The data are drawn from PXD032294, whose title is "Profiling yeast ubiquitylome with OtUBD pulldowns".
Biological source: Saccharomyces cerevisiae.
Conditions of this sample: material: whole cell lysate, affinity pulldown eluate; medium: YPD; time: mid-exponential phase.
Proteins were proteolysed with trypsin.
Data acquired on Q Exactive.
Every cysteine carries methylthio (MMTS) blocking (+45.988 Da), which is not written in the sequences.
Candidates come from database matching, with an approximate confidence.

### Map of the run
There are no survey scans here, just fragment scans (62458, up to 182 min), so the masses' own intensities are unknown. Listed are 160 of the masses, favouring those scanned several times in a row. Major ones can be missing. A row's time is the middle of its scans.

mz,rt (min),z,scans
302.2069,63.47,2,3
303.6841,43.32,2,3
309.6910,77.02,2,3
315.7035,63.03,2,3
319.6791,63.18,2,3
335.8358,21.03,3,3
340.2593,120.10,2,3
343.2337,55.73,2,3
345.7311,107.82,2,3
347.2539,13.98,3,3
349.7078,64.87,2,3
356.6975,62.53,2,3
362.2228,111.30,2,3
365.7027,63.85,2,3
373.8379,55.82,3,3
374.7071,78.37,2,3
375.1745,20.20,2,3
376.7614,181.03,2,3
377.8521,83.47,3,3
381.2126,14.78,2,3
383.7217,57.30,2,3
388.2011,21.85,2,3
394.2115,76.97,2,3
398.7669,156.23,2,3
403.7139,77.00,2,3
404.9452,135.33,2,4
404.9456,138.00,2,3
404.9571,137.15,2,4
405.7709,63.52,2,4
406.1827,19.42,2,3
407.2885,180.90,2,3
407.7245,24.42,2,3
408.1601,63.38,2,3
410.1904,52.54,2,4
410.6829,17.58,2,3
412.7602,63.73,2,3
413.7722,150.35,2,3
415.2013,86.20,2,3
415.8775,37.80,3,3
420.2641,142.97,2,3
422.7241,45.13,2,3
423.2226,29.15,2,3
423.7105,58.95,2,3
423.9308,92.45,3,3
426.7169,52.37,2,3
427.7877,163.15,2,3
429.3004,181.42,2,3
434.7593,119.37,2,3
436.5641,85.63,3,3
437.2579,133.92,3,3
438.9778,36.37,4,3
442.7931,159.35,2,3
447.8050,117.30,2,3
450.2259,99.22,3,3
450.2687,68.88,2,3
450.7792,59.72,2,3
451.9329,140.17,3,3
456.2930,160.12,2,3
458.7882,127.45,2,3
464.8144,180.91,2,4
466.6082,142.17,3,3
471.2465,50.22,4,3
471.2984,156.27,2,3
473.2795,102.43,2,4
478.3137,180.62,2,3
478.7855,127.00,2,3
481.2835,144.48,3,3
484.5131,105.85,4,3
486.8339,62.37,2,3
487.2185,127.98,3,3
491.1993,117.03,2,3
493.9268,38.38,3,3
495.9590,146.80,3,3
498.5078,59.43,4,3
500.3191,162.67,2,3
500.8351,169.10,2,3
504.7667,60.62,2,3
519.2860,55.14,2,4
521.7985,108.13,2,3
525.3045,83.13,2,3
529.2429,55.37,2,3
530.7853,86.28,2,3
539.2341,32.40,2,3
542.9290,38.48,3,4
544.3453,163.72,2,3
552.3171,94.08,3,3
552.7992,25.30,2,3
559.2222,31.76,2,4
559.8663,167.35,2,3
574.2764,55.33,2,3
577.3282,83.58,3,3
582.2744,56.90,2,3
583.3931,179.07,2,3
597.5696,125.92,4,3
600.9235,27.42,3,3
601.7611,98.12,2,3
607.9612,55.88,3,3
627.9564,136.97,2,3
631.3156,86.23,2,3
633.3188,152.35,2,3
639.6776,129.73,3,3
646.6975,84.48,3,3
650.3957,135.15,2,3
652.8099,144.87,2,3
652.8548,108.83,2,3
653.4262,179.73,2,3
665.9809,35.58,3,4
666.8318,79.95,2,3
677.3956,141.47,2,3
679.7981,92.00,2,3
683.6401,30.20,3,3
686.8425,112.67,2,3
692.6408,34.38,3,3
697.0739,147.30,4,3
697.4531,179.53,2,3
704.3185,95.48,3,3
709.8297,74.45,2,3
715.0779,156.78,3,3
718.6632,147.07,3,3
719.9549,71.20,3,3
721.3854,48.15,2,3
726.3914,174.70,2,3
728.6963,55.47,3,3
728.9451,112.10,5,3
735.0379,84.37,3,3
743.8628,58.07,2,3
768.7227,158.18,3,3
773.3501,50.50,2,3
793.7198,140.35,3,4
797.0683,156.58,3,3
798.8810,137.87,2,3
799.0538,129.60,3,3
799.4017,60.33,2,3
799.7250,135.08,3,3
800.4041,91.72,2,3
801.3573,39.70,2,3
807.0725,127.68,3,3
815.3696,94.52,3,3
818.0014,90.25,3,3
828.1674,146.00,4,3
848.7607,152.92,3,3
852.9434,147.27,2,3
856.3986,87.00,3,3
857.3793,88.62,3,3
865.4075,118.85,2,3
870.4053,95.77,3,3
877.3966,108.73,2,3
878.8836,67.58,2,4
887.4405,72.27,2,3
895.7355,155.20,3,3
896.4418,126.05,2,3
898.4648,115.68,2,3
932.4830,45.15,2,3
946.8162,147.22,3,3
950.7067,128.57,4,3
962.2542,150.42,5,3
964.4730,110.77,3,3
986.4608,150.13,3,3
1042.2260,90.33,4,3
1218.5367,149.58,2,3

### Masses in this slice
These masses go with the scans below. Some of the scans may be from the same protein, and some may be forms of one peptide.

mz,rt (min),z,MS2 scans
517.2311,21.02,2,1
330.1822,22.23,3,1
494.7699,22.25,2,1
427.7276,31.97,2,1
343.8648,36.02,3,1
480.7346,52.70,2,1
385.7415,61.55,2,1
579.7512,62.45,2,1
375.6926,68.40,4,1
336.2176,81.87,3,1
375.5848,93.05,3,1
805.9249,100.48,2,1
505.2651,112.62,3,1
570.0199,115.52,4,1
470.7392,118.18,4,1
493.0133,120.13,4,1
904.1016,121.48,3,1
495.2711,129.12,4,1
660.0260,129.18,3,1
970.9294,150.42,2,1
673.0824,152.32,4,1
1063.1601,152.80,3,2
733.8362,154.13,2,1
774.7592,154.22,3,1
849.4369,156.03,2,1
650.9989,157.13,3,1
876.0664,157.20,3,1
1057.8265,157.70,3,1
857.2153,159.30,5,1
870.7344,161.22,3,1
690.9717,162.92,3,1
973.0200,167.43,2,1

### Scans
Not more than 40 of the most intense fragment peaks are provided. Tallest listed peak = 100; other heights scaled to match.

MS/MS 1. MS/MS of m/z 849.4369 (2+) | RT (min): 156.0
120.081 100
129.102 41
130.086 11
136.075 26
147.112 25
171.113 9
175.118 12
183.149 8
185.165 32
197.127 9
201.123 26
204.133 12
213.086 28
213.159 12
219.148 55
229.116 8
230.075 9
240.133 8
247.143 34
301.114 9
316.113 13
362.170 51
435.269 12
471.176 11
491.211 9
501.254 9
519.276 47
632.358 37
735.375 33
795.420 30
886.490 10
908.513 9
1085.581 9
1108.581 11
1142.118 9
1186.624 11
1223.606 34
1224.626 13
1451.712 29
Top hit: VFDIDEALYISDLGK (confidence 0.99)
Fragment annotation:
120.081 100 imm. F
129.102 41 y1-H2O
130.086 11 y1-NH3
136.075 26 imm. Y
147.112 25 y1
171.113 9 internal LG
175.118 12 n/a
183.149 8 n/a
185.165 32 n/a
197.127 9 n/a
201.123 26 internal IS
204.133 12 y2
213.086 28 n/a
213.159 12 n/a
219.148 55 a2
229.116 8 internal DI
230.075 9 n/a
240.133 8 n/a
247.143 34 b2
301.114 9 n/a
316.113 13 internal DEA
362.170 51 b3
435.269 12 n/a
471.176 11 n/a
491.211 9 internal FDID
501.254 9 n/a
519.276 47 y5
632.358 37 y6
735.375 33 n/a
795.420 30 y7
886.490 10 n/a
908.513 9 y8
1085.581 9 n/a
1108.581 11 y10
1142.118 9 n/a
1186.624 11 n/a
1223.606 34 y11
1224.626 13 n/a
1451.712 29 y13

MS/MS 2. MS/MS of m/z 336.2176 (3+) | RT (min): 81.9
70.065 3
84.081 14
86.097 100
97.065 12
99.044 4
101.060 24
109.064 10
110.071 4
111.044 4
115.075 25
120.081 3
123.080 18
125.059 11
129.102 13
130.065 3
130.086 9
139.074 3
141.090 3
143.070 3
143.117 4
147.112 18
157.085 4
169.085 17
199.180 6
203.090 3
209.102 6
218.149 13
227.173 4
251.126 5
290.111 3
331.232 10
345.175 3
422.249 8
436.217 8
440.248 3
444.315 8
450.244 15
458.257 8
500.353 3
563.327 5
Top hit: AHAGLIILAK (confidence 0.99)
Fragment annotation:
70.065 3 n/a
84.081 14 imm. K-NH3
86.097 100 imm. L/I
97.065 12 n/a
99.044 4 n/a
101.060 24 n/a
109.064 10 n/a
110.071 4 imm. H
111.044 4 n/a
115.075 25 n/a
120.081 3 n/a
123.080 18 n/a
125.059 11 n/a
129.102 13 y1-H2O
130.065 3 n/a
130.086 9 y1-NH3
139.074 3 n/a
141.090 3 n/a
143.070 3 n/a
143.117 4 n/a
147.112 18 y1
157.085 4 n/a
169.085 17 b4^2+
199.180 6 internal LI-CO
203.090 3 n/a
209.102 6 b2
218.149 13 y2
227.173 4 internal LI
251.126 5 n/a
290.111 3 n/a
331.232 10 y3
345.175 3 n/a
422.249 8 a5
436.217 8 n/a
440.248 3 n/a
444.315 8 y4
450.244 15 b5
458.257 8 n/a
500.353 3 n/a
563.327 5 b6

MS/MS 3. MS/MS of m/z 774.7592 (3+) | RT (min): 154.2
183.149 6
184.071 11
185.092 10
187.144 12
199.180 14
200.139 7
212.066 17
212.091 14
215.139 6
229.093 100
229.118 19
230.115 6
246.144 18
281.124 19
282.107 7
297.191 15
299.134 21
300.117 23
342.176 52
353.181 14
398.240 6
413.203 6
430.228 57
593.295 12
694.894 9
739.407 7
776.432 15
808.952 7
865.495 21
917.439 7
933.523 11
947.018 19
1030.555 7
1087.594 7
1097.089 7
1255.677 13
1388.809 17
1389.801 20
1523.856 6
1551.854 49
Top hit: NNLPAKTFGASVRIFLYPSNI (confidence 0.90)
Fragment annotation:
183.149 6 n/a
184.071 11 n/a
185.092 10 internal PS
187.144 12 n/a
199.180 14 n/a
200.139 7 internal AK
212.066 17 b2-NH3
212.091 14 n/a
215.139 6 n/a
229.093 100 b2
229.118 19 y2-NH3
230.115 6 n/a
246.144 18 y2
281.124 19 internal PSN-H2O
282.107 7 n/a
297.191 15 internal PAK
299.134 21 internal PSN
300.117 23 n/a
342.176 52 b3
353.181 14 n/a
398.240 6 internal PAKT
413.203 6 y4-NH3
430.228 57 y4
593.295 12 y5
694.894 9 n/a
739.407 7 b7
776.432 15 n/a
808.952 7 b15^2+
865.495 21 b16^2+
917.439 7 n/a
933.523 11 y17-H2O^2+
947.018 19 b17^2+
1030.555 7 b19-NH3^2+
1087.594 7 n/a
1097.089 7 n/a
1255.677 13 n/a
1388.809 17 n/a
1389.801 20 n/a
1523.856 6 n/a
1551.854 49 n/a

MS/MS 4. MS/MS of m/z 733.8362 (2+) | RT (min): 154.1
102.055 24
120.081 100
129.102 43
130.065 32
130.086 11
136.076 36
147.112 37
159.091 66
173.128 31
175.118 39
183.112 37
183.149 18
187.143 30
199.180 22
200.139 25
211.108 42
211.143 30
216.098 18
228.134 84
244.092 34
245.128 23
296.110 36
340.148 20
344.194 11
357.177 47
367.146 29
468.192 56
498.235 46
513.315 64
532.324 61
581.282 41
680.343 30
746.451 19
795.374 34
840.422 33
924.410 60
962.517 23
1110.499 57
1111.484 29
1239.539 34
Top hit: LNEWEDVLTACK (confidence 0.99)
Fragment annotation:
102.055 24 imm. E
120.081 100 n/a
129.102 43 y1-H2O
130.065 32 n/a
130.086 11 y1-NH3
136.076 36 n/a
147.112 37 y1
159.091 66 imm. W
173.128 31 n/a
175.118 39 n/a
183.112 37 n/a
183.149 18 n/a
187.143 30 n/a
199.180 22 n/a
200.139 25 a2
211.108 42 b2-NH3
211.143 30 n/a
216.098 18 internal NE-CO
228.134 84 b2
244.092 34 internal NE
245.128 23 n/a
296.110 36 y2
340.148 20 b3-NH3
344.194 11 n/a
357.177 47 b3
367.146 29 y3
468.192 56 y4
498.235 46 n/a
513.315 64 n/a
532.324 61 n/a
581.282 41 y5
680.343 30 y6
746.451 19 n/a
795.374 34 y7
840.422 33 n/a
924.410 60 y8
962.517 23 n/a
1110.499 57 y9
1111.484 29 n/a
1239.539 34 y10

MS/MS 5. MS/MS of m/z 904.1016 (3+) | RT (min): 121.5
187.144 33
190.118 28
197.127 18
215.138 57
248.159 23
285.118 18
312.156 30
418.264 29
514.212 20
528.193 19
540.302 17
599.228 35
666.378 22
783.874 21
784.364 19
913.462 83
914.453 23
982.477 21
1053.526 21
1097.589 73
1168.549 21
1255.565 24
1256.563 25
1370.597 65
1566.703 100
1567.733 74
Top hit: NSTVSN(deam)GVLGAAAPVDSDANSDTFGLTK as its M+1 isotope (confidence 0.85); or something unlisted (confidence 0.15)
Fragment annotation:
187.144 33 n/a
190.118 28 n/a
197.127 18 n/a
215.138 57 n/a
248.159 23 y2
285.118 18 b3-H2O
312.156 30 internal PVD
418.264 29 y4
514.212 20 internal PVDSD
528.193 19 n/a
540.302 17 n/a
599.228 35 n/a
666.378 22 y6
783.874 21 y15^2+
784.364 19 n/a
913.462 83 n/a
914.453 23 n/a
982.477 21 y9
1053.526 21 y10
1097.589 73 n/a
1168.549 21 y11
1255.565 24 y12
1256.563 25 y12 isotope
1370.597 65 y13
1566.703 100 y15
1567.733 74 n/a

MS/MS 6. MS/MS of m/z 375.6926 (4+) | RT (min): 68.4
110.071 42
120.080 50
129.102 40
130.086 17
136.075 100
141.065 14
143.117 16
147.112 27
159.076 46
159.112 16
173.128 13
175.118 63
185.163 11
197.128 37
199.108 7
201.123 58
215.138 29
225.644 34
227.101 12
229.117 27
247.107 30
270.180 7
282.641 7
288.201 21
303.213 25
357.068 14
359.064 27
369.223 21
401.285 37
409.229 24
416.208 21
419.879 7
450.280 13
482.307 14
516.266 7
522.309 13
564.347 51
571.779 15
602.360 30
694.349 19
Top hit: ELPESIHEDFKR (confidence 0.99)
Fragment annotation:
110.071 42 imm. H
120.080 50 imm. F
129.102 40 n/a
130.086 17 n/a
136.075 100 n/a
141.065 14 n/a
143.117 16 n/a
147.112 27 n/a
159.076 46 n/a
159.112 16 n/a
173.128 13 n/a
175.118 63 y1
185.163 11 n/a
197.128 37 n/a
199.108 7 n/a
201.123 58 n/a
215.138 29 a2
225.644 34 y3^2+
227.101 12 n/a
229.117 27 n/a
247.107 30 n/a
270.180 7 n/a
282.641 7 n/a
288.201 21 n/a
303.213 25 y2
357.068 14 n/a
359.064 27 n/a
369.223 21 n/a
401.285 37 n/a
409.229 24 n/a
416.208 21 y6^2+
419.879 7 y10^3+
450.280 13 y3
482.307 14 n/a
516.266 7 y8^2+
522.309 13 n/a
564.347 51 n/a
571.779 15 y9-H2O^2+
602.360 30 n/a
694.349 19 y5

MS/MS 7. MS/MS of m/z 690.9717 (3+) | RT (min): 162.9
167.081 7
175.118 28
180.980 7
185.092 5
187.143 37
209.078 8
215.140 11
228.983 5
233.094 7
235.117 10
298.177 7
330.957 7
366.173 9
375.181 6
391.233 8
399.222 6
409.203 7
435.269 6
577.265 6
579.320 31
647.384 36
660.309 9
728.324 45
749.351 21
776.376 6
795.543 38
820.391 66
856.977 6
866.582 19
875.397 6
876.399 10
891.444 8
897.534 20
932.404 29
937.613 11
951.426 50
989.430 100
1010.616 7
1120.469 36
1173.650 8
Top hit: HPDNITAAMMGGFCGSFLR (confidence 0.99)
Fragment annotation:
167.081 7 n/a
175.118 28 y1
180.980 7 n/a
185.092 5 n/a
187.143 37 internal IT-CO
209.078 8 n/a
215.140 11 internal IT
228.983 5 n/a
233.094 7 n/a
235.117 10 b2
298.177 7 n/a
330.957 7 n/a
366.173 9 b7-H2O^2+
375.181 6 b7^2+
391.233 8 n/a
399.222 6 n/a
409.203 7 n/a
435.269 6 y3
577.265 6 b5
579.320 31 y5
647.384 36 n/a
660.309 9 b6-H2O
728.324 45 y6
749.351 21 b7
776.376 6 n/a
795.543 38 n/a
820.391 66 b8
856.977 6 n/a
866.582 19 n/a
875.397 6 y7
876.399 10 n/a
891.444 8 n/a
897.534 20 n/a
932.404 29 y8
937.613 11 n/a
951.426 50 b9
989.430 100 y9
1010.616 7 n/a
1120.469 36 y10
1173.650 8 n/a

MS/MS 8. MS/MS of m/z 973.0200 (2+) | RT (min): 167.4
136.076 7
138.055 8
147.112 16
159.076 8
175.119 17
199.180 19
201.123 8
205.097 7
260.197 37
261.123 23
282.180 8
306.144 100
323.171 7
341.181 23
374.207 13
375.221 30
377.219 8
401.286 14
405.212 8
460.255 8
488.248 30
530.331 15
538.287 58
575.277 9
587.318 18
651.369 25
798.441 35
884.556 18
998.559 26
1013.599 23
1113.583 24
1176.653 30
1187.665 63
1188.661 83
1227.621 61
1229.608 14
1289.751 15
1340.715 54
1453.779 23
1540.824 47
Top hit: TGFVSLLNDSLFIYDLK (confidence 0.99)
Fragment annotation:
136.076 7 imm. Y
138.055 8 n/a
147.112 16 y1
159.076 8 b2
175.119 17 n/a
199.180 19 n/a
201.123 8 internal SL
205.097 7 internal GF
260.197 37 y2
261.123 23 n/a
282.180 8 n/a
306.144 100 b3
323.171 7 n/a
341.181 23 n/a
374.207 13 n/a
375.221 30 y3
377.219 8 a4
401.286 14 n/a
405.212 8 b4
460.255 8 n/a
488.248 30 n/a
530.331 15 n/a
538.287 58 y4
575.277 9 n/a
587.318 18 b6-H2O
651.369 25 y5
798.441 35 y6
884.556 18 n/a
998.559 26 y8
1013.599 23 n/a
1113.583 24 y9
1176.653 30 n/a
1187.665 63 n/a
1188.661 83 n/a
1227.621 61 y10
1229.608 14 n/a
1289.751 15 n/a
1340.715 54 y11
1453.779 23 y12
1540.824 47 y13

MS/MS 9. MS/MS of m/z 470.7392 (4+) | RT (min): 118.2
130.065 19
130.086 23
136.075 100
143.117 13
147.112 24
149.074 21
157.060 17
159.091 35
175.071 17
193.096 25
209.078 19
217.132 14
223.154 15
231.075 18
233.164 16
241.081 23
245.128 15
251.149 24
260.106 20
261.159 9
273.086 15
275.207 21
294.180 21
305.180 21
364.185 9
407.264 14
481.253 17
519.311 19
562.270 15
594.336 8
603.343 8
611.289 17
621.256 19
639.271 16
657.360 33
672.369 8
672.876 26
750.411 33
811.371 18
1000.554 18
Top hit: NGYSDPFVHIFVNDKK (confidence 0.90)
Fragment annotation:
130.065 19 n/a
130.086 23 y1-NH3
136.075 100 imm. Y
143.117 13 n/a
147.112 24 y1
149.074 21 n/a
157.060 17 n/a
159.091 35 n/a
175.071 17 n/a
193.096 25 n/a
209.078 19 n/a
217.132 14 n/a
223.154 15 n/a
231.075 18 n/a
233.164 16 n/a
241.081 23 n/a
245.128 15 n/a
251.149 24 n/a
260.106 20 n/a
261.159 9 n/a
273.086 15 n/a
275.207 21 y2
294.180 21 n/a
305.180 21 n/a
364.185 9 n/a
407.264 14 n/a
481.253 17 internal PFVH
519.311 19 n/a
562.270 15 n/a
594.336 8 internal PFVHI
603.343 8 y5
611.289 17 n/a
621.256 19 n/a
639.271 16 n/a
657.360 33 n/a
672.369 8 y11^2+
672.876 26 n/a
750.411 33 y6
811.371 18 n/a
1000.554 18 y8

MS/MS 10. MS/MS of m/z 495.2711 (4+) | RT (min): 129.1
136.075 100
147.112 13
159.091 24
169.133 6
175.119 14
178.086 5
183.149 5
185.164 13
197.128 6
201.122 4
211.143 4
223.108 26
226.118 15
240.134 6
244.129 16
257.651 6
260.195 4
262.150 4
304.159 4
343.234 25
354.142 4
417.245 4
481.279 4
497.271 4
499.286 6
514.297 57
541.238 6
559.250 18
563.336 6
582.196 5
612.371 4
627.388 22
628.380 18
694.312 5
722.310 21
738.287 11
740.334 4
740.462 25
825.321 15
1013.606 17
Top hit: EGDKFYIAADKLLPIER (confidence 0.99)
Fragment annotation:
136.075 100 imm. Y
147.112 13 n/a
159.091 24 n/a
169.133 6 n/a
175.119 14 y1
178.086 5 n/a
183.149 5 internal LP-CO
185.164 13 n/a
197.128 6 n/a
201.122 4 n/a
211.143 4 internal LP
223.108 26 n/a
226.118 15 n/a
240.134 6 n/a
244.129 16 internal DK
257.651 6 y4^2+
260.195 4 n/a
262.150 4 n/a
304.159 4 y2
343.234 25 n/a
354.142 4 n/a
417.245 4 y3
481.279 4 n/a
497.271 4 y4-NH3
499.286 6 n/a
514.297 57 y4
541.238 6 n/a
559.250 18 b5-H2O
563.336 6 y10^2+
582.196 5 n/a
612.371 4 n/a
627.388 22 y5
628.380 18 n/a
694.312 5 n/a
722.310 21 b6-H2O
738.287 11 n/a
740.334 4 b6
740.462 25 y6
825.321 15 n/a
1013.606 17 n/a

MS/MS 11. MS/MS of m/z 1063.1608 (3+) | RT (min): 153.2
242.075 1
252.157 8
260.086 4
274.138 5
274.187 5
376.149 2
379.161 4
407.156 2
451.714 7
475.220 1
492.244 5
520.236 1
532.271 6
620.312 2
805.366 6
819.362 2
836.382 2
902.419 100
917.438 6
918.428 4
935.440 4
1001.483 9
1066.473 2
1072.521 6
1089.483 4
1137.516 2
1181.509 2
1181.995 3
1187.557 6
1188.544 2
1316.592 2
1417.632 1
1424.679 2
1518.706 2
Top hit: GSDFITNTVDPYIVM(ox)TTEDAVPGTDEEVR (confidence 0.99)
Fragment annotation:
242.075 1 b3-H2O
252.157 8 n/a
260.086 4 b3
274.138 5 n/a
274.187 5 y2
376.149 2 internal DPY
379.161 4 a4
407.156 2 b4
451.714 7 y8^2+
475.220 1 internal VDPY
492.244 5 y9-H2O^2+
520.236 1 b5
532.271 6 y4
620.312 2 internal PYIVM(ox)
805.366 6 y7
819.362 2 b8-NH3
836.382 2 b8
902.419 100 y8
917.438 6 b9-H2O
918.428 4 b9-NH3
935.440 4 b9
1001.483 9 y9
1066.473 2 n/a
1072.521 6 y10
1089.483 4 n/a
1137.516 2 n/a
1181.509 2 n/a
1181.995 3 n/a
1187.557 6 y11
1188.544 2 n/a
1316.592 2 y12
1417.632 1 y13
1424.679 2 n/a
1518.706 2 y14

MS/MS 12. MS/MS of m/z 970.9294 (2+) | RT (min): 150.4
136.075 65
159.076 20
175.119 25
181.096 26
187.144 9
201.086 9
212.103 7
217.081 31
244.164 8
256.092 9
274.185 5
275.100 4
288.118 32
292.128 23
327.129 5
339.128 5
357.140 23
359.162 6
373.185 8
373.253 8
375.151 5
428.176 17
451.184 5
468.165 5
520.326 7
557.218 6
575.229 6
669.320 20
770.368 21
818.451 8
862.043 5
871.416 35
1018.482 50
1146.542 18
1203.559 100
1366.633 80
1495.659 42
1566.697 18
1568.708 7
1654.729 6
Top hit: TDASAEYGQFTTCFVVR (confidence 0.99)
Fragment annotation:
136.075 65 imm. Y
159.076 20 internal AS
175.119 25 y1
181.096 26 n/a
187.144 9 n/a
201.086 9 internal AE
212.103 7 n/a
217.081 31 b2
244.164 8 n/a
256.092 9 n/a
274.185 5 y2
275.100 4 n/a
288.118 32 b3
292.128 23 n/a
327.129 5 n/a
339.128 5 n/a
357.140 23 b4-H2O
359.162 6 n/a
373.185 8 n/a
373.253 8 y3
375.151 5 b4
428.176 17 b5-H2O
451.184 5 internal SAEY
468.165 5 n/a
520.326 7 y4
557.218 6 b6-H2O
575.229 6 b6
669.320 20 y5
770.368 21 y6
818.451 8 n/a
862.043 5 n/a
871.416 35 y7
1018.482 50 y8
1146.542 18 y9
1203.559 100 y10
1366.633 80 y11
1495.659 42 y12
1566.697 18 y13
1568.708 7 n/a
1654.729 6 n/a

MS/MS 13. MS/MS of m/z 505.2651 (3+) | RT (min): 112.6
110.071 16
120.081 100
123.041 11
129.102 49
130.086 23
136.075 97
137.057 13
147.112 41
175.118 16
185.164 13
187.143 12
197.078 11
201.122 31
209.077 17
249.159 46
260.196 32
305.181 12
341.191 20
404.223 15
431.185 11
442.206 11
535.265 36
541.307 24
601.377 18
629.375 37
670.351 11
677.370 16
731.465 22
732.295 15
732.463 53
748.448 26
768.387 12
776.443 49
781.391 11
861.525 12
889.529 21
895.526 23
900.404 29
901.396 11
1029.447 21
Top hit: KITNFEFVMTGAR (confidence 0.90)
Fragment annotation:
110.071 16 n/a
120.081 100 imm. F
123.041 11 n/a
129.102 49 n/a
130.086 23 n/a
136.075 97 n/a
137.057 13 n/a
147.112 41 n/a
175.118 16 y1
185.164 13 n/a
187.143 12 n/a
197.078 11 n/a
201.122 31 n/a
209.077 17 n/a
249.159 46 n/a
260.196 32 n/a
305.181 12 n/a
341.191 20 n/a
404.223 15 y4
431.185 11 n/a
442.206 11 n/a
535.265 36 y5
541.307 24 n/a
601.377 18 n/a
629.375 37 n/a
670.351 11 b12^2+
677.370 16 n/a
731.465 22 n/a
732.295 15 n/a
732.463 53 n/a
748.448 26 n/a
768.387 12 n/a
776.443 49 n/a
781.391 11 y7
861.525 12 n/a
889.529 21 n/a
895.526 23 n/a
900.404 29 n/a
901.396 11 n/a
1029.447 21 n/a

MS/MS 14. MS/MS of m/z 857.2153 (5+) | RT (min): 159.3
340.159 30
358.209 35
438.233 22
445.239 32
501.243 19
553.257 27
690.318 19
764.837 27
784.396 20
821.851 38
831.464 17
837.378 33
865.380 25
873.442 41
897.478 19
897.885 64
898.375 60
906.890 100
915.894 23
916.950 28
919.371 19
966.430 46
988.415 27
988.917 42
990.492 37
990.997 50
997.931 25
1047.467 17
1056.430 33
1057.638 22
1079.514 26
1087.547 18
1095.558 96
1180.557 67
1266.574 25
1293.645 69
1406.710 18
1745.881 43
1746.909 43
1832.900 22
Top hit: SIYHSDTDHPIFDNSTYVPIFSPNQILTLEFHDYQK (confidence 0.99)
Fragment annotation:
340.159 30 internal PNQ
358.209 35 internal PIF
438.233 22 y3
445.239 32 internal PIFS
501.243 19 b4
553.257 27 y4
690.318 19 y5
764.837 27 b13^2+
784.396 20 n/a
821.851 38 b14^2+
831.464 17 n/a
837.378 33 y6
865.380 25 b15^2+
873.442 41 y14^2+
897.478 19 n/a
897.885 64 n/a
898.375 60 n/a
906.890 100 b16-H2O^2+
915.894 23 b16^2+
916.950 28 y15^2+
919.371 19 b8
966.430 46 y7
988.415 27 b17-H2O^2+
988.917 42 b17-NH3^2+
990.492 37 y16^2+
990.997 50 y16^2+ isotope
997.931 25 n/a
1047.467 17 n/a
1056.430 33 b9
1057.638 22 n/a
1079.514 26 y8
1087.547 18 n/a
1095.558 96 y18^2+
1180.557 67 y9
1266.574 25 b11
1293.645 69 y10
1406.710 18 y11
1745.881 43 y14
1746.909 43 n/a
1832.900 22 y15

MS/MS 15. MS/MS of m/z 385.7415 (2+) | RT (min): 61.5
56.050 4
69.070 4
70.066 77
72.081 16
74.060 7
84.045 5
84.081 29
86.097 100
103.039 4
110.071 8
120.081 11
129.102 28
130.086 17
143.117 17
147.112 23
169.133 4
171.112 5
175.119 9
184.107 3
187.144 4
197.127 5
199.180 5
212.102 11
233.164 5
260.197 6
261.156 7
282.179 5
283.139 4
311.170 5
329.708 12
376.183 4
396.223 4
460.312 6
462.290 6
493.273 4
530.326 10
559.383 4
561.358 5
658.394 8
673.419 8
Top hit: PNVSLIK (confidence 0.98)
Fragment annotation:
56.050 4 n/a
69.070 4 n/a
70.066 77 imm. P
72.081 16 imm. V
74.060 7 n/a
84.045 5 n/a
84.081 29 imm. K-NH3
86.097 100 imm. L/I
103.039 4 n/a
110.071 8 n/a
120.081 11 n/a
129.102 28 y1-H2O
130.086 17 y1-NH3
143.117 17 n/a
147.112 23 y1
169.133 4 n/a
171.112 5 n/a
175.119 9 n/a
184.107 3 a2
187.144 4 n/a
197.127 5 n/a
199.180 5 n/a
212.102 11 b2
233.164 5 n/a
260.197 6 y2
261.156 7 n/a
282.179 5 n/a
283.139 4 n/a
311.170 5 b3
329.708 12 n/a
376.183 4 n/a
396.223 4 n/a
460.312 6 y4
462.290 6 n/a
493.273 4 b5-H2O
530.326 10 n/a
559.383 4 y5
561.358 5 n/a
658.394 8 n/a
673.419 8 y6

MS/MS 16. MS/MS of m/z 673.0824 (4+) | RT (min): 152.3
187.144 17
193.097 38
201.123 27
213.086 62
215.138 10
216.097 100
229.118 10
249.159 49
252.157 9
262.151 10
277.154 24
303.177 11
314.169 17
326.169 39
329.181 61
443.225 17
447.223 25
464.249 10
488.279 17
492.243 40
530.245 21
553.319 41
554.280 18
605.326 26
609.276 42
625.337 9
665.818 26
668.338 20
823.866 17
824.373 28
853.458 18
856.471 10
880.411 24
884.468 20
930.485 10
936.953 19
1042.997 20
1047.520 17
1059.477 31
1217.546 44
Top hit: TNLYIPDILDNSISAGCGKDHLQR (confidence 0.99)
Fragment annotation:
187.144 17 n/a
193.097 38 n/a
201.123 27 internal SI
213.086 62 internal PD
215.138 10 n/a
216.097 100 b2
229.118 10 internal DI
249.159 49 internal LY-CO
252.157 9 n/a
262.151 10 n/a
277.154 24 internal LY
303.177 11 y2
314.169 17 n/a
326.169 39 internal IPD
329.181 61 b3
443.225 17 n/a
447.223 25 n/a
464.249 10 a4
488.279 17 n/a
492.243 40 b4
530.245 21 y9^2+
553.319 41 y4
554.280 18 internal PDILD
605.326 26 b5
609.276 42 y11^2+
625.337 9 n/a
665.818 26 y12^2+
668.338 20 y5
823.866 17 y15^2+
824.373 28 y15^2+ isotope
853.458 18 y7
856.471 10 n/a
880.411 24 y16^2+
884.468 20 n/a
930.485 10 b8
936.953 19 y17^2+
1042.997 20 y19^2+
1047.520 17 n/a
1059.477 31 y9
1217.546 44 y11

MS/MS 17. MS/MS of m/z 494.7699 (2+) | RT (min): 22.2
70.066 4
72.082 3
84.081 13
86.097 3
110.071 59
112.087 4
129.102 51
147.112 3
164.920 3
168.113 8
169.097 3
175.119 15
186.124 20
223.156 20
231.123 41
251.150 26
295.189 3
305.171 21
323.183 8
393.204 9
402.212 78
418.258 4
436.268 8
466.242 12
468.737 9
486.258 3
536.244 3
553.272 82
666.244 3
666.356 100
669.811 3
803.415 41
Top hit: GKHLSYQR (confidence 0.99)
Fragment annotation:
70.066 4 n/a
72.082 3 n/a
84.081 13 imm. K-NH3
86.097 3 imm. L/I
110.071 59 imm. H
112.087 4 imm. R-NH3
129.102 51 n/a
147.112 3 n/a
164.920 3 n/a
168.113 8 b2-H2O
169.097 3 b2-NH3
175.119 15 y1
186.124 20 b2
223.156 20 internal HL-CO
231.123 41 n/a
251.150 26 internal HL
295.189 3 a3
305.171 21 b3-H2O
323.183 8 b3
393.204 9 y6-H2O^2+
402.212 78 y6^2+
418.258 4 b4-H2O
436.268 8 b4
466.242 12 y3
468.737 9 n/a
486.258 3 precursor-NH3^2+
536.244 3 y4-NH3
553.272 82 y4
666.244 3 n/a
666.356 100 y5
669.811 3 n/a
803.415 41 y6

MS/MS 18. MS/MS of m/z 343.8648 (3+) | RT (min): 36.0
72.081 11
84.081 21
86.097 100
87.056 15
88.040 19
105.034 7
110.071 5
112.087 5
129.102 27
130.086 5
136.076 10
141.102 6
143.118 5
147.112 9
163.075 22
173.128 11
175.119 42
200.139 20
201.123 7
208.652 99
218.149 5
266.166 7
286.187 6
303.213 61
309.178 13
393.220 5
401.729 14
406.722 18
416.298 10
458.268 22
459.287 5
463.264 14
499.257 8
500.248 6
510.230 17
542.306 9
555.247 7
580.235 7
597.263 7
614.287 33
Top hit: NIRDDLKR (confidence 0.99)
Fragment annotation:
72.081 11 n/a
84.081 21 imm. K-NH3
86.097 100 imm. L/I
87.056 15 a1
88.040 19 imm. D
105.034 7 n/a
110.071 5 n/a
112.087 5 imm. R-NH3
129.102 27 n/a
130.086 5 n/a
136.076 10 n/a
141.102 6 n/a
143.118 5 n/a
147.112 9 n/a
163.075 22 n/a
173.128 11 n/a
175.119 42 y1
200.139 20 a2
201.123 7 n/a
208.652 99 y3^2+
218.149 5 n/a
266.166 7 y4^2+
286.187 6 y2-NH3
303.213 61 y2
309.178 13 n/a
393.220 5 y6-NH3^2+
401.729 14 y6^2+
406.722 18 n/a
416.298 10 y3
458.268 22 y7^2+
459.287 5 n/a
463.264 14 n/a
499.257 8 b4
500.248 6 internal IRDD
510.230 17 n/a
542.306 9 n/a
555.247 7 n/a
580.235 7 n/a
597.263 7 b5-NH3
614.287 33 b5

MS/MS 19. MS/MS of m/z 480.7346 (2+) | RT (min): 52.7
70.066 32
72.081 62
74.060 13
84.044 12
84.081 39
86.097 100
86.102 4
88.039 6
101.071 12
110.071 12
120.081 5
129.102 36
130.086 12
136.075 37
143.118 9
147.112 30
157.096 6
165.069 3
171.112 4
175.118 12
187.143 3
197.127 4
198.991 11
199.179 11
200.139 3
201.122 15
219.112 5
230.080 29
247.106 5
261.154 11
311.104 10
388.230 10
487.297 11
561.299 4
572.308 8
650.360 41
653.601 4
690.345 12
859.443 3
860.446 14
Top hit: YM(ox)YVGGVR (confidence 0.98)
Fragment annotation:
70.066 32 n/a
72.081 62 imm. V
74.060 13 n/a
84.044 12 n/a
84.081 39 n/a
86.097 100 n/a
86.102 4 n/a
88.039 6 n/a
101.071 12 n/a
110.071 12 n/a
120.081 5 n/a
129.102 36 n/a
130.086 12 n/a
136.075 37 imm. Y
143.118 9 n/a
147.112 30 n/a
157.096 6 n/a
165.069 3 n/a
171.112 4 n/a
175.118 12 y1
187.143 3 n/a
197.127 4 n/a
198.991 11 n/a
199.179 11 n/a
200.139 3 n/a
201.122 15 n/a
219.112 5 n/a
230.080 29 n/a
247.106 5 b2-CH4SO
261.154 11 n/a
311.104 10 b2
388.230 10 y4
487.297 11 y5
561.299 4 n/a
572.308 8 n/a
650.360 41 y6
653.601 4 n/a
690.345 12 n/a
859.443 3 n/a
860.446 14 n/a

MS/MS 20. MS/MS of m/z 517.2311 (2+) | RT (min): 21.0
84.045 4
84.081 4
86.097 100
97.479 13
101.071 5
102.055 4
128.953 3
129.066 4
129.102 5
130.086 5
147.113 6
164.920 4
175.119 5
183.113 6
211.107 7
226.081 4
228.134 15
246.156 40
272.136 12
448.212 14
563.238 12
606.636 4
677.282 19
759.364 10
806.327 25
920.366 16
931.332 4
Top hit: INENDSDAR (confidence 0.99)
Fragment annotation:
84.045 4 imm. E-H2O
84.081 4 n/a
86.097 100 imm. L/I
97.479 13 n/a
101.071 5 n/a
102.055 4 imm. E
128.953 3 n/a
129.066 4 n/a
129.102 5 n/a
130.086 5 n/a
147.113 6 n/a
164.920 4 n/a
175.119 5 y1
183.113 6 n/a
211.107 7 b2-NH3
226.081 4 n/a
228.134 15 b2
246.156 40 y2
272.136 12 n/a
448.212 14 y4
563.238 12 y5
606.636 4 n/a
677.282 19 y6
759.364 10 n/a
806.327 25 y7
920.366 16 y8
931.332 4 n/a

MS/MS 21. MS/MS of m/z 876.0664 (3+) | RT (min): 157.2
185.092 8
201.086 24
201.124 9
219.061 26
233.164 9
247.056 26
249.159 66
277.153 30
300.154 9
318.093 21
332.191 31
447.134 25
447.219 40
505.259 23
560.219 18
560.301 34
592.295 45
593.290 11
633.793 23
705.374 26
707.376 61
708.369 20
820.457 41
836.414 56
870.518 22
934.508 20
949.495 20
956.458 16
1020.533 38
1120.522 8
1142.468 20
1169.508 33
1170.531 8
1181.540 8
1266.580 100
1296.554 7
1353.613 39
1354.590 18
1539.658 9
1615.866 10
Top hit: YLDTTSSM(ox)TGSLSPCAELFIDGQK (confidence 0.90)
Fragment annotation:
185.092 8 internal SP
201.086 24 internal AE
201.124 9 internal SL
219.061 26 internal PC-CO
233.164 9 n/a
247.056 26 internal PC
249.159 66 a2
277.153 30 b2
300.154 9 n/a
318.093 21 internal PCA
332.191 31 y3
447.134 25 internal PCAE
447.219 40 y4
505.259 23 n/a
560.219 18 internal PCAEL
560.301 34 y5
592.295 45 n/a
593.290 11 n/a
633.793 23 y11^2+
705.374 26 n/a
707.376 61 y6
708.369 20 n/a
820.457 41 y7
836.414 56 n/a
870.518 22 n/a
934.508 20 n/a
949.495 20 y8
956.458 16 n/a
1020.533 38 y9
1120.522 8 n/a
1142.468 20 b11-H2O
1169.508 33 n/a
1170.531 8 n/a
1181.540 8 n/a
1266.580 100 y11
1296.554 7 n/a
1353.613 39 y12
1354.590 18 n/a
1539.658 9 n/a
1615.866 10 n/a

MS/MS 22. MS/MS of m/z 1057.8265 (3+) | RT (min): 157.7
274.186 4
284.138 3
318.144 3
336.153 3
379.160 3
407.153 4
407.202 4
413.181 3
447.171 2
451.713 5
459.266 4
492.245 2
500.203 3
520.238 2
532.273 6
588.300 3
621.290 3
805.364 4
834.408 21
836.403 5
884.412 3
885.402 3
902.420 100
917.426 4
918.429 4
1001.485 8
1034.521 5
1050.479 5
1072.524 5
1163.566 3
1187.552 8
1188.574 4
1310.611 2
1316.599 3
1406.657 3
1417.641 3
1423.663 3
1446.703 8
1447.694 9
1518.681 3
Compared with scan 11, this peptide measures about 16.00 Da lighter. Shared peaks include that scan's y8, y8^2+, y9, y10, y11, y12, y13 and y14.
Top hit: GSDFITNTVDPYIVMTTEDAVPGTDEEVR (confidence 0.99)
Fragment annotation:
274.186 4 y2
284.138 3 n/a
318.144 3 n/a
336.153 3 n/a
379.160 3 a4
407.153 4 b4
407.202 4 n/a
413.181 3 n/a
447.171 2 internal TTED
451.713 5 y8^2+
459.266 4 n/a
492.245 2 y9-H2O^2+
500.203 3 n/a
520.238 2 b5
532.273 6 y4
588.300 3 n/a
621.290 3 b6
805.364 4 y7
834.408 21 n/a
836.403 5 n/a
884.412 3 y8-H2O
885.402 3 y8-NH3
902.420 100 y8
917.426 4 b9-H2O
918.429 4 b9-NH3
1001.485 8 y9
1034.521 5 n/a
1050.479 5 b10
1072.524 5 y10
1163.566 3 n/a
1187.552 8 y11
1188.574 4 n/a
1310.611 2 n/a
1316.599 3 y12
1406.657 3 b13-NH3
1417.641 3 y13
1423.663 3 b13
1446.703 8 n/a
1447.694 9 y26-H2O^2+
1518.681 3 y14

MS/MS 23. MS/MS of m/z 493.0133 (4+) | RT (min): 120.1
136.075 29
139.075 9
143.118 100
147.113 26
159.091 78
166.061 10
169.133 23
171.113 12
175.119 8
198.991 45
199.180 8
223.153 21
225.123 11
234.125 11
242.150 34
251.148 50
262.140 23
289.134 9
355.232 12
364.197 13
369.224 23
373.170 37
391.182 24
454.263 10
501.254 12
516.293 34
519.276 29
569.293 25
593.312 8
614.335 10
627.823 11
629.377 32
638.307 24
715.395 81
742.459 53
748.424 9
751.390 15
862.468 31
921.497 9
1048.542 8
Top hit: GILHYSLHWFPVKEDK (confidence 0.99)
Fragment annotation:
136.075 29 imm. Y
139.075 9 n/a
143.118 100 a2
147.113 26 y1
159.091 78 imm. W
166.061 10 n/a
169.133 23 n/a
171.113 12 b2
175.119 8 n/a
198.991 45 n/a
199.180 8 n/a
223.153 21 internal LH-CO
225.123 11 n/a
234.125 11 n/a
242.150 34 n/a
251.148 50 internal LH
262.140 23 y2
289.134 9 n/a
355.232 12 n/a
364.197 13 n/a
369.224 23 n/a
373.170 37 y3-H2O
391.182 24 y3
454.263 10 internal PVKE
501.254 12 n/a
516.293 34 n/a
519.276 29 y4
569.293 25 internal PVKED
593.312 8 y9^2+
614.335 10 n/a
627.823 11 b10^2+
629.377 32 n/a
638.307 24 n/a
715.395 81 y6
742.459 53 n/a
748.424 9 n/a
751.390 15 n/a
862.468 31 y7
921.497 9 b8
1048.542 8 y8

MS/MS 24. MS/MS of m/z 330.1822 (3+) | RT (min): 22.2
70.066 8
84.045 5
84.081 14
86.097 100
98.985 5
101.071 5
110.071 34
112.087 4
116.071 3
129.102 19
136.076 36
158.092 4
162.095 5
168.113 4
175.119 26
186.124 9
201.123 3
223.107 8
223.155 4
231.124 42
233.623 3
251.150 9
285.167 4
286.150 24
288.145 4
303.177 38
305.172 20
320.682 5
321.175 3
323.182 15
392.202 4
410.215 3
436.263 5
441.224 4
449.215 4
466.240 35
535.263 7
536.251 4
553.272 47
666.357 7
Same neutral mass as scan 17, in a different charge state and at about the same time. Recurring here: that scan's b2, b3, b4, y1, y3, y4 and y5.
Top hit: GKHLSYQR (confidence 0.99)
Fragment annotation:
70.066 8 n/a
84.045 5 imm. Q-NH3
84.081 14 imm. K-NH3
86.097 100 imm. L/I
98.985 5 n/a
101.071 5 imm. Q
110.071 34 imm. H
112.087 4 imm. R-NH3
116.071 3 n/a
129.102 19 n/a
136.076 36 imm. Y
158.092 4 y1-NH3
162.095 5 b3^2+
168.113 4 b2-H2O
175.119 26 y1
186.124 9 b2
201.123 3 internal LS
223.107 8 n/a
223.155 4 internal HL-CO
231.124 42 n/a
233.623 3 y3^2+
251.150 9 internal HL
285.167 4 y2-H2O
286.150 24 y2-NH3
288.145 4 n/a
303.177 38 y2
305.172 20 b3-H2O
320.682 5 n/a
321.175 3 n/a
323.182 15 b3
392.202 4 n/a
410.215 3 n/a
436.263 5 b4
441.224 4 n/a
449.215 4 y3-NH3
466.240 35 y3
535.263 7 y4-H2O
536.251 4 y4-NH3
553.272 47 y4
666.357 7 y5

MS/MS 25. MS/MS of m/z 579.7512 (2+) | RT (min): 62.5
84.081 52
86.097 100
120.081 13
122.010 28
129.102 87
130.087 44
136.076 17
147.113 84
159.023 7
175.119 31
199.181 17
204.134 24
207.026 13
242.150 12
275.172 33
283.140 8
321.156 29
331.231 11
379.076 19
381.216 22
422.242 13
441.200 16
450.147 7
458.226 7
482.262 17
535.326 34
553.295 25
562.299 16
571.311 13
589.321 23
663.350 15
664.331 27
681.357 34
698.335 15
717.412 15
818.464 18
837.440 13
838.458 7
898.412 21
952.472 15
Top hit: CGDGVQATSFK (confidence 0.99)
Fragment annotation:
84.081 52 imm. K-NH3
86.097 100 n/a
120.081 13 imm. F
122.010 28 a1
129.102 87 y1-H2O
130.087 44 y1-NH3
136.076 17 n/a
147.113 84 y1
159.023 7 n/a
175.119 31 n/a
199.181 17 n/a
204.134 24 n/a
207.026 13 b2
242.150 12 n/a
275.172 33 n/a
283.140 8 n/a
321.156 29 n/a
331.231 11 n/a
379.076 19 b4
381.216 22 y3
422.242 13 n/a
441.200 16 n/a
450.147 7 n/a
458.226 7 n/a
482.262 17 y4
535.326 34 n/a
553.295 25 y5
562.299 16 n/a
571.311 13 n/a
589.321 23 n/a
663.350 15 y6-H2O
664.331 27 y6-NH3
681.357 34 y6
698.335 15 n/a
717.412 15 n/a
818.464 18 n/a
837.440 13 y8
838.458 7 n/a
898.412 21 n/a
952.472 15 y9

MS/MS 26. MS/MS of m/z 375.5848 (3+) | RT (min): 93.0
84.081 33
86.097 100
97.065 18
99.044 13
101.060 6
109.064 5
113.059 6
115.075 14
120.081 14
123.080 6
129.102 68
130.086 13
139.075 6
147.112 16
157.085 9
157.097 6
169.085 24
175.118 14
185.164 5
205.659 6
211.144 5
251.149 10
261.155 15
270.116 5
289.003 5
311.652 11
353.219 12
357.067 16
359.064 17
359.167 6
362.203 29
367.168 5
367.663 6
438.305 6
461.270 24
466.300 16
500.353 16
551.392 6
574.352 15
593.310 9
Top hit: IKVPILVTNK (confidence 0.99)
Fragment annotation:
84.081 33 imm. K-NH3
86.097 100 imm. L/I
97.065 18 n/a
99.044 13 n/a
101.060 6 n/a
109.064 5 n/a
113.059 6 n/a
115.075 14 n/a
120.081 14 n/a
123.080 6 n/a
129.102 68 y1-H2O
130.086 13 y1-NH3
139.075 6 n/a
147.112 16 y1
157.085 9 n/a
157.097 6 n/a
169.085 24 n/a
175.118 14 n/a
185.164 5 n/a
205.659 6 n/a
211.144 5 b4-NH3^2+
251.149 10 n/a
261.155 15 y2
270.116 5 n/a
289.003 5 n/a
311.652 11 n/a
353.219 12 n/a
357.067 16 n/a
359.064 17 n/a
359.167 6 n/a
362.203 29 y3
367.168 5 n/a
367.663 6 n/a
438.305 6 b4
461.270 24 y4
466.300 16 n/a
500.353 16 n/a
551.392 6 b5
574.352 15 y5
593.310 9 n/a

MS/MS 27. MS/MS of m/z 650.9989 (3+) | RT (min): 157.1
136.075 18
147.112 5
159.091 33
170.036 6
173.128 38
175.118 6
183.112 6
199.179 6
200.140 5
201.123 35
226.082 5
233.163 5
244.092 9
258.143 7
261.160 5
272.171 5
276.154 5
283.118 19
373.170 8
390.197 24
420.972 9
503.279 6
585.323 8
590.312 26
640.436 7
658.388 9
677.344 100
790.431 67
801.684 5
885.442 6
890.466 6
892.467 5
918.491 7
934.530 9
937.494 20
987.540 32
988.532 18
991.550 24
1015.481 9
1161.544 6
Top hit: VKEDLWNEFLSSINEK (confidence 0.99)
Fragment annotation:
136.075 18 n/a
147.112 5 y1
159.091 33 imm. W
170.036 6 n/a
173.128 38 internal LS-CO
175.118 6 n/a
183.112 6 internal LS-H2O
199.179 6 n/a
200.140 5 n/a
201.123 35 internal LS
226.082 5 internal NE-H2O
233.163 5 internal FL-CO
244.092 9 internal NE
258.143 7 y2-H2O
261.160 5 internal FL
272.171 5 n/a
276.154 5 y2
283.118 19 n/a
373.170 8 y3-NH3
390.197 24 y3
420.972 9 n/a
503.279 6 y4
585.323 8 b5
590.312 26 y5
640.436 7 n/a
658.388 9 n/a
677.344 100 y6
790.431 67 y7
801.684 5 n/a
885.442 6 b7
890.466 6 n/a
892.467 5 n/a
918.491 7 n/a
934.530 9 n/a
937.494 20 y8
987.540 32 n/a
988.532 18 n/a
991.550 24 n/a
1015.481 9 n/a
1161.544 6 b9

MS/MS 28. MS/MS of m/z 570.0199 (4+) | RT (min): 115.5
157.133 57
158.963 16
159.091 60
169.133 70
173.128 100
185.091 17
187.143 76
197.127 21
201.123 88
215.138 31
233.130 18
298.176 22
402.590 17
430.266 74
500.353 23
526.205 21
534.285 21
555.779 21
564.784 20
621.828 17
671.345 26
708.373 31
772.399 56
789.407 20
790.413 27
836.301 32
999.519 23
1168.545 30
Top hit: YM(ox)HSWDLSLENLTHSQTAK (confidence 0.90)
Fragment annotation:
157.133 57 n/a
158.963 16 n/a
159.091 60 imm. W
169.133 70 n/a
173.128 100 n/a
185.091 17 n/a
187.143 76 n/a
197.127 21 n/a
201.123 88 y2-NH3
215.138 31 n/a
233.130 18 n/a
298.176 22 n/a
402.590 17 n/a
430.266 74 n/a
500.353 23 n/a
526.205 21 internal HSWD
534.285 21 y5
555.779 21 y10-H2O^2+
564.784 20 y10^2+
621.828 17 n/a
671.345 26 y6
708.373 31 n/a
772.399 56 y7
789.407 20 n/a
790.413 27 n/a
836.301 32 b6
999.519 23 y9
1168.545 30 n/a

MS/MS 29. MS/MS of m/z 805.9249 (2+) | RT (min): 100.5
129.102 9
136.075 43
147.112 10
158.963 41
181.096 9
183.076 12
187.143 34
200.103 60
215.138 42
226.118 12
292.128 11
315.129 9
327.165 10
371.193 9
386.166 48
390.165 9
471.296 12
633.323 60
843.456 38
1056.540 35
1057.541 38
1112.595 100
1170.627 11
Top hit: AQADIPATPIPYEPK (confidence 0.90)
Fragment annotation:
129.102 9 y1-H2O
136.075 43 imm. Y
147.112 10 y1
158.963 41 n/a
181.096 9 n/a
183.076 12 b2-NH3
187.143 34 n/a
200.103 60 b2
215.138 42 n/a
226.118 12 n/a
292.128 11 n/a
315.129 9 internal QAD
327.165 10 n/a
371.193 9 n/a
386.166 48 b4
390.165 9 internal PYE
471.296 12 n/a
633.323 60 y5
843.456 38 y7
1056.540 35 n/a
1057.541 38 n/a
1112.595 100 y10
1170.627 11 n/a

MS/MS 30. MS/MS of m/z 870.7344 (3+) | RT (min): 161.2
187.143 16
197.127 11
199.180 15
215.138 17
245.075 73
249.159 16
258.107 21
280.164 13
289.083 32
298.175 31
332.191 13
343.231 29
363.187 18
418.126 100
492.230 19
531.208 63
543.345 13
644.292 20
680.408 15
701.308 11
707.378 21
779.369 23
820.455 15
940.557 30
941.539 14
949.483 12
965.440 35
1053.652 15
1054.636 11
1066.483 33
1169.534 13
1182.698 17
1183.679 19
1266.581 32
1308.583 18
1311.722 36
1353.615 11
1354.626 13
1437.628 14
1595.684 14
Against scan 21, this peptide measures about 16.00 Da lighter. Recurring here: scan 21's y3, y6, y7, y11 and y12.
Top hit: YLDTTSSMTGSLSPCAELFIDGQK (confidence 0.90)
Fragment annotation:
187.143 16 n/a
197.127 11 n/a
199.180 15 n/a
215.138 17 n/a
245.075 73 n/a
249.159 16 a2
258.107 21 n/a
280.164 13 n/a
289.083 32 n/a
298.175 31 n/a
332.191 13 y3
343.231 29 n/a
363.187 18 n/a
418.126 100 n/a
492.230 19 n/a
531.208 63 n/a
543.345 13 n/a
644.292 20 n/a
680.408 15 n/a
701.308 11 n/a
707.378 21 y6
779.369 23 n/a
820.455 15 y7
940.557 30 n/a
941.539 14 n/a
949.483 12 n/a
965.440 35 y18^2+
1053.652 15 n/a
1054.636 11 n/a
1066.483 33 n/a
1169.534 13 y10
1182.698 17 n/a
1183.679 19 n/a
1266.581 32 y11
1308.583 18 n/a
1311.722 36 n/a
1353.615 11 y12
1354.626 13 y12 isotope
1437.628 14 n/a
1595.684 14 n/a

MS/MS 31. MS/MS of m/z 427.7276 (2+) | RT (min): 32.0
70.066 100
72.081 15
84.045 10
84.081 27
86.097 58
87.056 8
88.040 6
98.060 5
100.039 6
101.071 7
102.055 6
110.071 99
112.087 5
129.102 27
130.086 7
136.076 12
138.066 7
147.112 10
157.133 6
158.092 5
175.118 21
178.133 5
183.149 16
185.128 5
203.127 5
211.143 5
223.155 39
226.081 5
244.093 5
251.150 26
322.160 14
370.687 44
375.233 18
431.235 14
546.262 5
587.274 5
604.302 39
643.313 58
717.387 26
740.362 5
Top hit: HLNDSLR (confidence 0.99)
Fragment annotation:
70.066 100 n/a
72.081 15 n/a
84.045 10 n/a
84.081 27 n/a
86.097 58 imm. L/I
87.056 8 imm. N
88.040 6 imm. D
98.060 5 n/a
100.039 6 n/a
101.071 7 n/a
102.055 6 n/a
110.071 99 imm. H
112.087 5 imm. R-NH3
129.102 27 n/a
130.086 7 n/a
136.076 12 n/a
138.066 7 n/a
147.112 10 n/a
157.133 6 n/a
158.092 5 y1-NH3
175.118 21 y1
178.133 5 n/a
183.149 16 n/a
185.128 5 n/a
203.127 5 n/a
211.143 5 n/a
223.155 39 a2
226.081 5 n/a
244.093 5 n/a
251.150 26 b2
322.160 14 n/a
370.687 44 n/a
375.233 18 y3
431.235 14 n/a
546.262 5 n/a
587.274 5 y5-NH3
604.302 39 y5
643.313 58 n/a
717.387 26 y6
740.362 5 n/a

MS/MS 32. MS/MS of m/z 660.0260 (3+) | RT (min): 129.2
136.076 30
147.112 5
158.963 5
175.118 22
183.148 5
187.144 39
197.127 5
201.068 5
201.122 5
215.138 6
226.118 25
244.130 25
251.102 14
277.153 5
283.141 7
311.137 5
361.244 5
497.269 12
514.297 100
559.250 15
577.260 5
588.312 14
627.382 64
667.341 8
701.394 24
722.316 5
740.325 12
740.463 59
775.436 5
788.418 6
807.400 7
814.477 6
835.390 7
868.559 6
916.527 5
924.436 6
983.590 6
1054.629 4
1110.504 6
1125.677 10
Same neutral mass as scan 10, at another charge and at about the same time. The peaks in common include that scan's b6, y1, y4, y5 and y6.
Top hit: EGDKFYIAADKLLPIER (confidence 0.99)
Fragment annotation:
136.076 30 imm. Y
147.112 5 n/a
158.963 5 n/a
175.118 22 y1
183.148 5 n/a
187.144 39 n/a
197.127 5 n/a
201.068 5 n/a
201.122 5 n/a
215.138 6 n/a
226.118 25 n/a
244.130 25 internal DK
251.102 14 n/a
277.153 5 internal YI
283.141 7 n/a
311.137 5 internal FY
361.244 5 n/a
497.269 12 y4-NH3
514.297 100 y4
559.250 15 b5-H2O
577.260 5 b5
588.312 14 n/a
627.382 64 y5
667.341 8 b12-H2O^2+
701.394 24 n/a
722.316 5 b6-H2O
740.325 12 b6
740.463 59 y6
775.436 5 n/a
788.418 6 n/a
807.400 7 n/a
814.477 6 n/a
835.390 7 b7-H2O
868.559 6 y7
916.527 5 n/a
924.436 6 b8
983.590 6 y8
1054.629 4 y9
1110.504 6 b10
1125.677 10 y10

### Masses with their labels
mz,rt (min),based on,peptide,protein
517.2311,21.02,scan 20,INENDSDAR,EMW1
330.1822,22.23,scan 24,GKHLSYQR,RPL33A (or a close relative)
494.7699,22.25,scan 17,GKHLSYQR,RPL33A (or a close relative)
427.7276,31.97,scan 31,HLNDSLR,EMW1
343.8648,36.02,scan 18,NIRDDLKR,TCB3
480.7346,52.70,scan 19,YM(ox)YVGGVR,YFR006W
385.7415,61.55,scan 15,PNVSLIK,RPL33A (or a close relative)
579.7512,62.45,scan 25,CGDGVQATSFK,GAR1
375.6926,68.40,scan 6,ELPESIHEDFKR,EMW1
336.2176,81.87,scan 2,AHAGLIILAK,EMW1
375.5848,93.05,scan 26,IKVPILVTNK,UTP18
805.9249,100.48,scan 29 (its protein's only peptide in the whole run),AQADIPATPIPYEPK,MCM21 (rests on one peptide)
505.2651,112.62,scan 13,KITNFEFVMTGAR,EMW1
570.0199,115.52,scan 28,YM(ox)HSWDLSLENLTHSQTAK,UTP18
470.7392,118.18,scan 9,NGYSDPFVHIFVNDKK,TCB3
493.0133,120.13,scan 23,GILHYSLHWFPVKEDK,TCB3
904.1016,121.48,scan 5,NSTVSN(deam)GVLGAAAPVDSDANSDTFGLTK as its M+1 isotope,RSC3
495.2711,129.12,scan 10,EGDKFYIAADKLLPIER,GAR1
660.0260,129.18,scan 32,EGDKFYIAADKLLPIER,GAR1
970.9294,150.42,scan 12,TDASAEYGQFTTCFVVR,YPL225W
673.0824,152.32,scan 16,TNLYIPDILDNSISAGCGKDHLQR,DSE1
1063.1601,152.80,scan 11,GSDFITNTVDPYIVM(ox)TTEDAVPGTDEEVR,TCB3
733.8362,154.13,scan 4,LNEWEDVLTACK,EMW1
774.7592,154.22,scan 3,NNLPAKTFGASVRIFLYPSNI,RPL33A (or a close relative)
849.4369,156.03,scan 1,VFDIDEALYISDLGK,YFR006W
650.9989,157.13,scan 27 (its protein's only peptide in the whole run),VKEDLWNEFLSSINEK,ECM31 (rests on one peptide)
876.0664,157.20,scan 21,YLDTTSSM(ox)TGSLSPCAELFIDGQK,TCB3
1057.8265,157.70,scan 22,GSDFITNTVDPYIVMTTEDAVPGTDEEVR,TCB3
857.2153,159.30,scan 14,SIYHSDTDHPIFDNSTYVPIFSPNQILTLEFHDYQK,TCB3
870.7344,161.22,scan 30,YLDTTSSMTGSLSPCAELFIDGQK,TCB3
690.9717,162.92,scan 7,HPDNITAAMMGGFCGSFLR,THR1
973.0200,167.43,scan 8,TGFVSLLNDSLFIYDLK,DSE1

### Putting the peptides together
- Scans 1 and 19: 2 peptides of Uncharacterized peptidase YFR006W (YFR006W, P43590). These scans cover residues 173-187 and 484-491 of its 535 residues.
- Scans 2, 4, 6, 13, 20 and 31: 6 peptides of Essential for maintenance of the cell wall protein 1 (EMW1, P42842). These scans cover residues 235-246, 278-290, 300-309, 563-571, 625-631 and 719-730 of its 904 residues.
- Scans 3, 15, 17 and 24: 3 peptides of Large ribosomal subunit protein eL33A (RPL33A, P05744). These scans cover residues 11-18, 25-31 and 87-107 of its 107 residues. Each could also come from a close relative.
- Scans 8 and 16: 2 peptides of Protein DSE1 (DSE1, P40077). These scans cover residues 225-241 and 292-315 of its 573 residues.
- Scans 9, 11, 14, 18, 21, 22, 23 and 30: 6 peptides of Tricalbin-3 (TCB3, Q03640). These scans cover residues 255-262, 505-533, 607-622, 674-697, 835-870 and 1152-1167 of its 1545 residues.
- Scans 10, 25 and 32: 2 peptides of H/ACA ribonucleoprotein complex subunit GAR1 (GAR1, P28007). These scans cover residues 94-121 of its 205 residues.
- Scans 26 and 28: 2 peptides of U3 small nucleolar RNA-associated protein 18 (UTP18, P40362). These scans cover residues 133-142 and 320-338 of its 594 residues.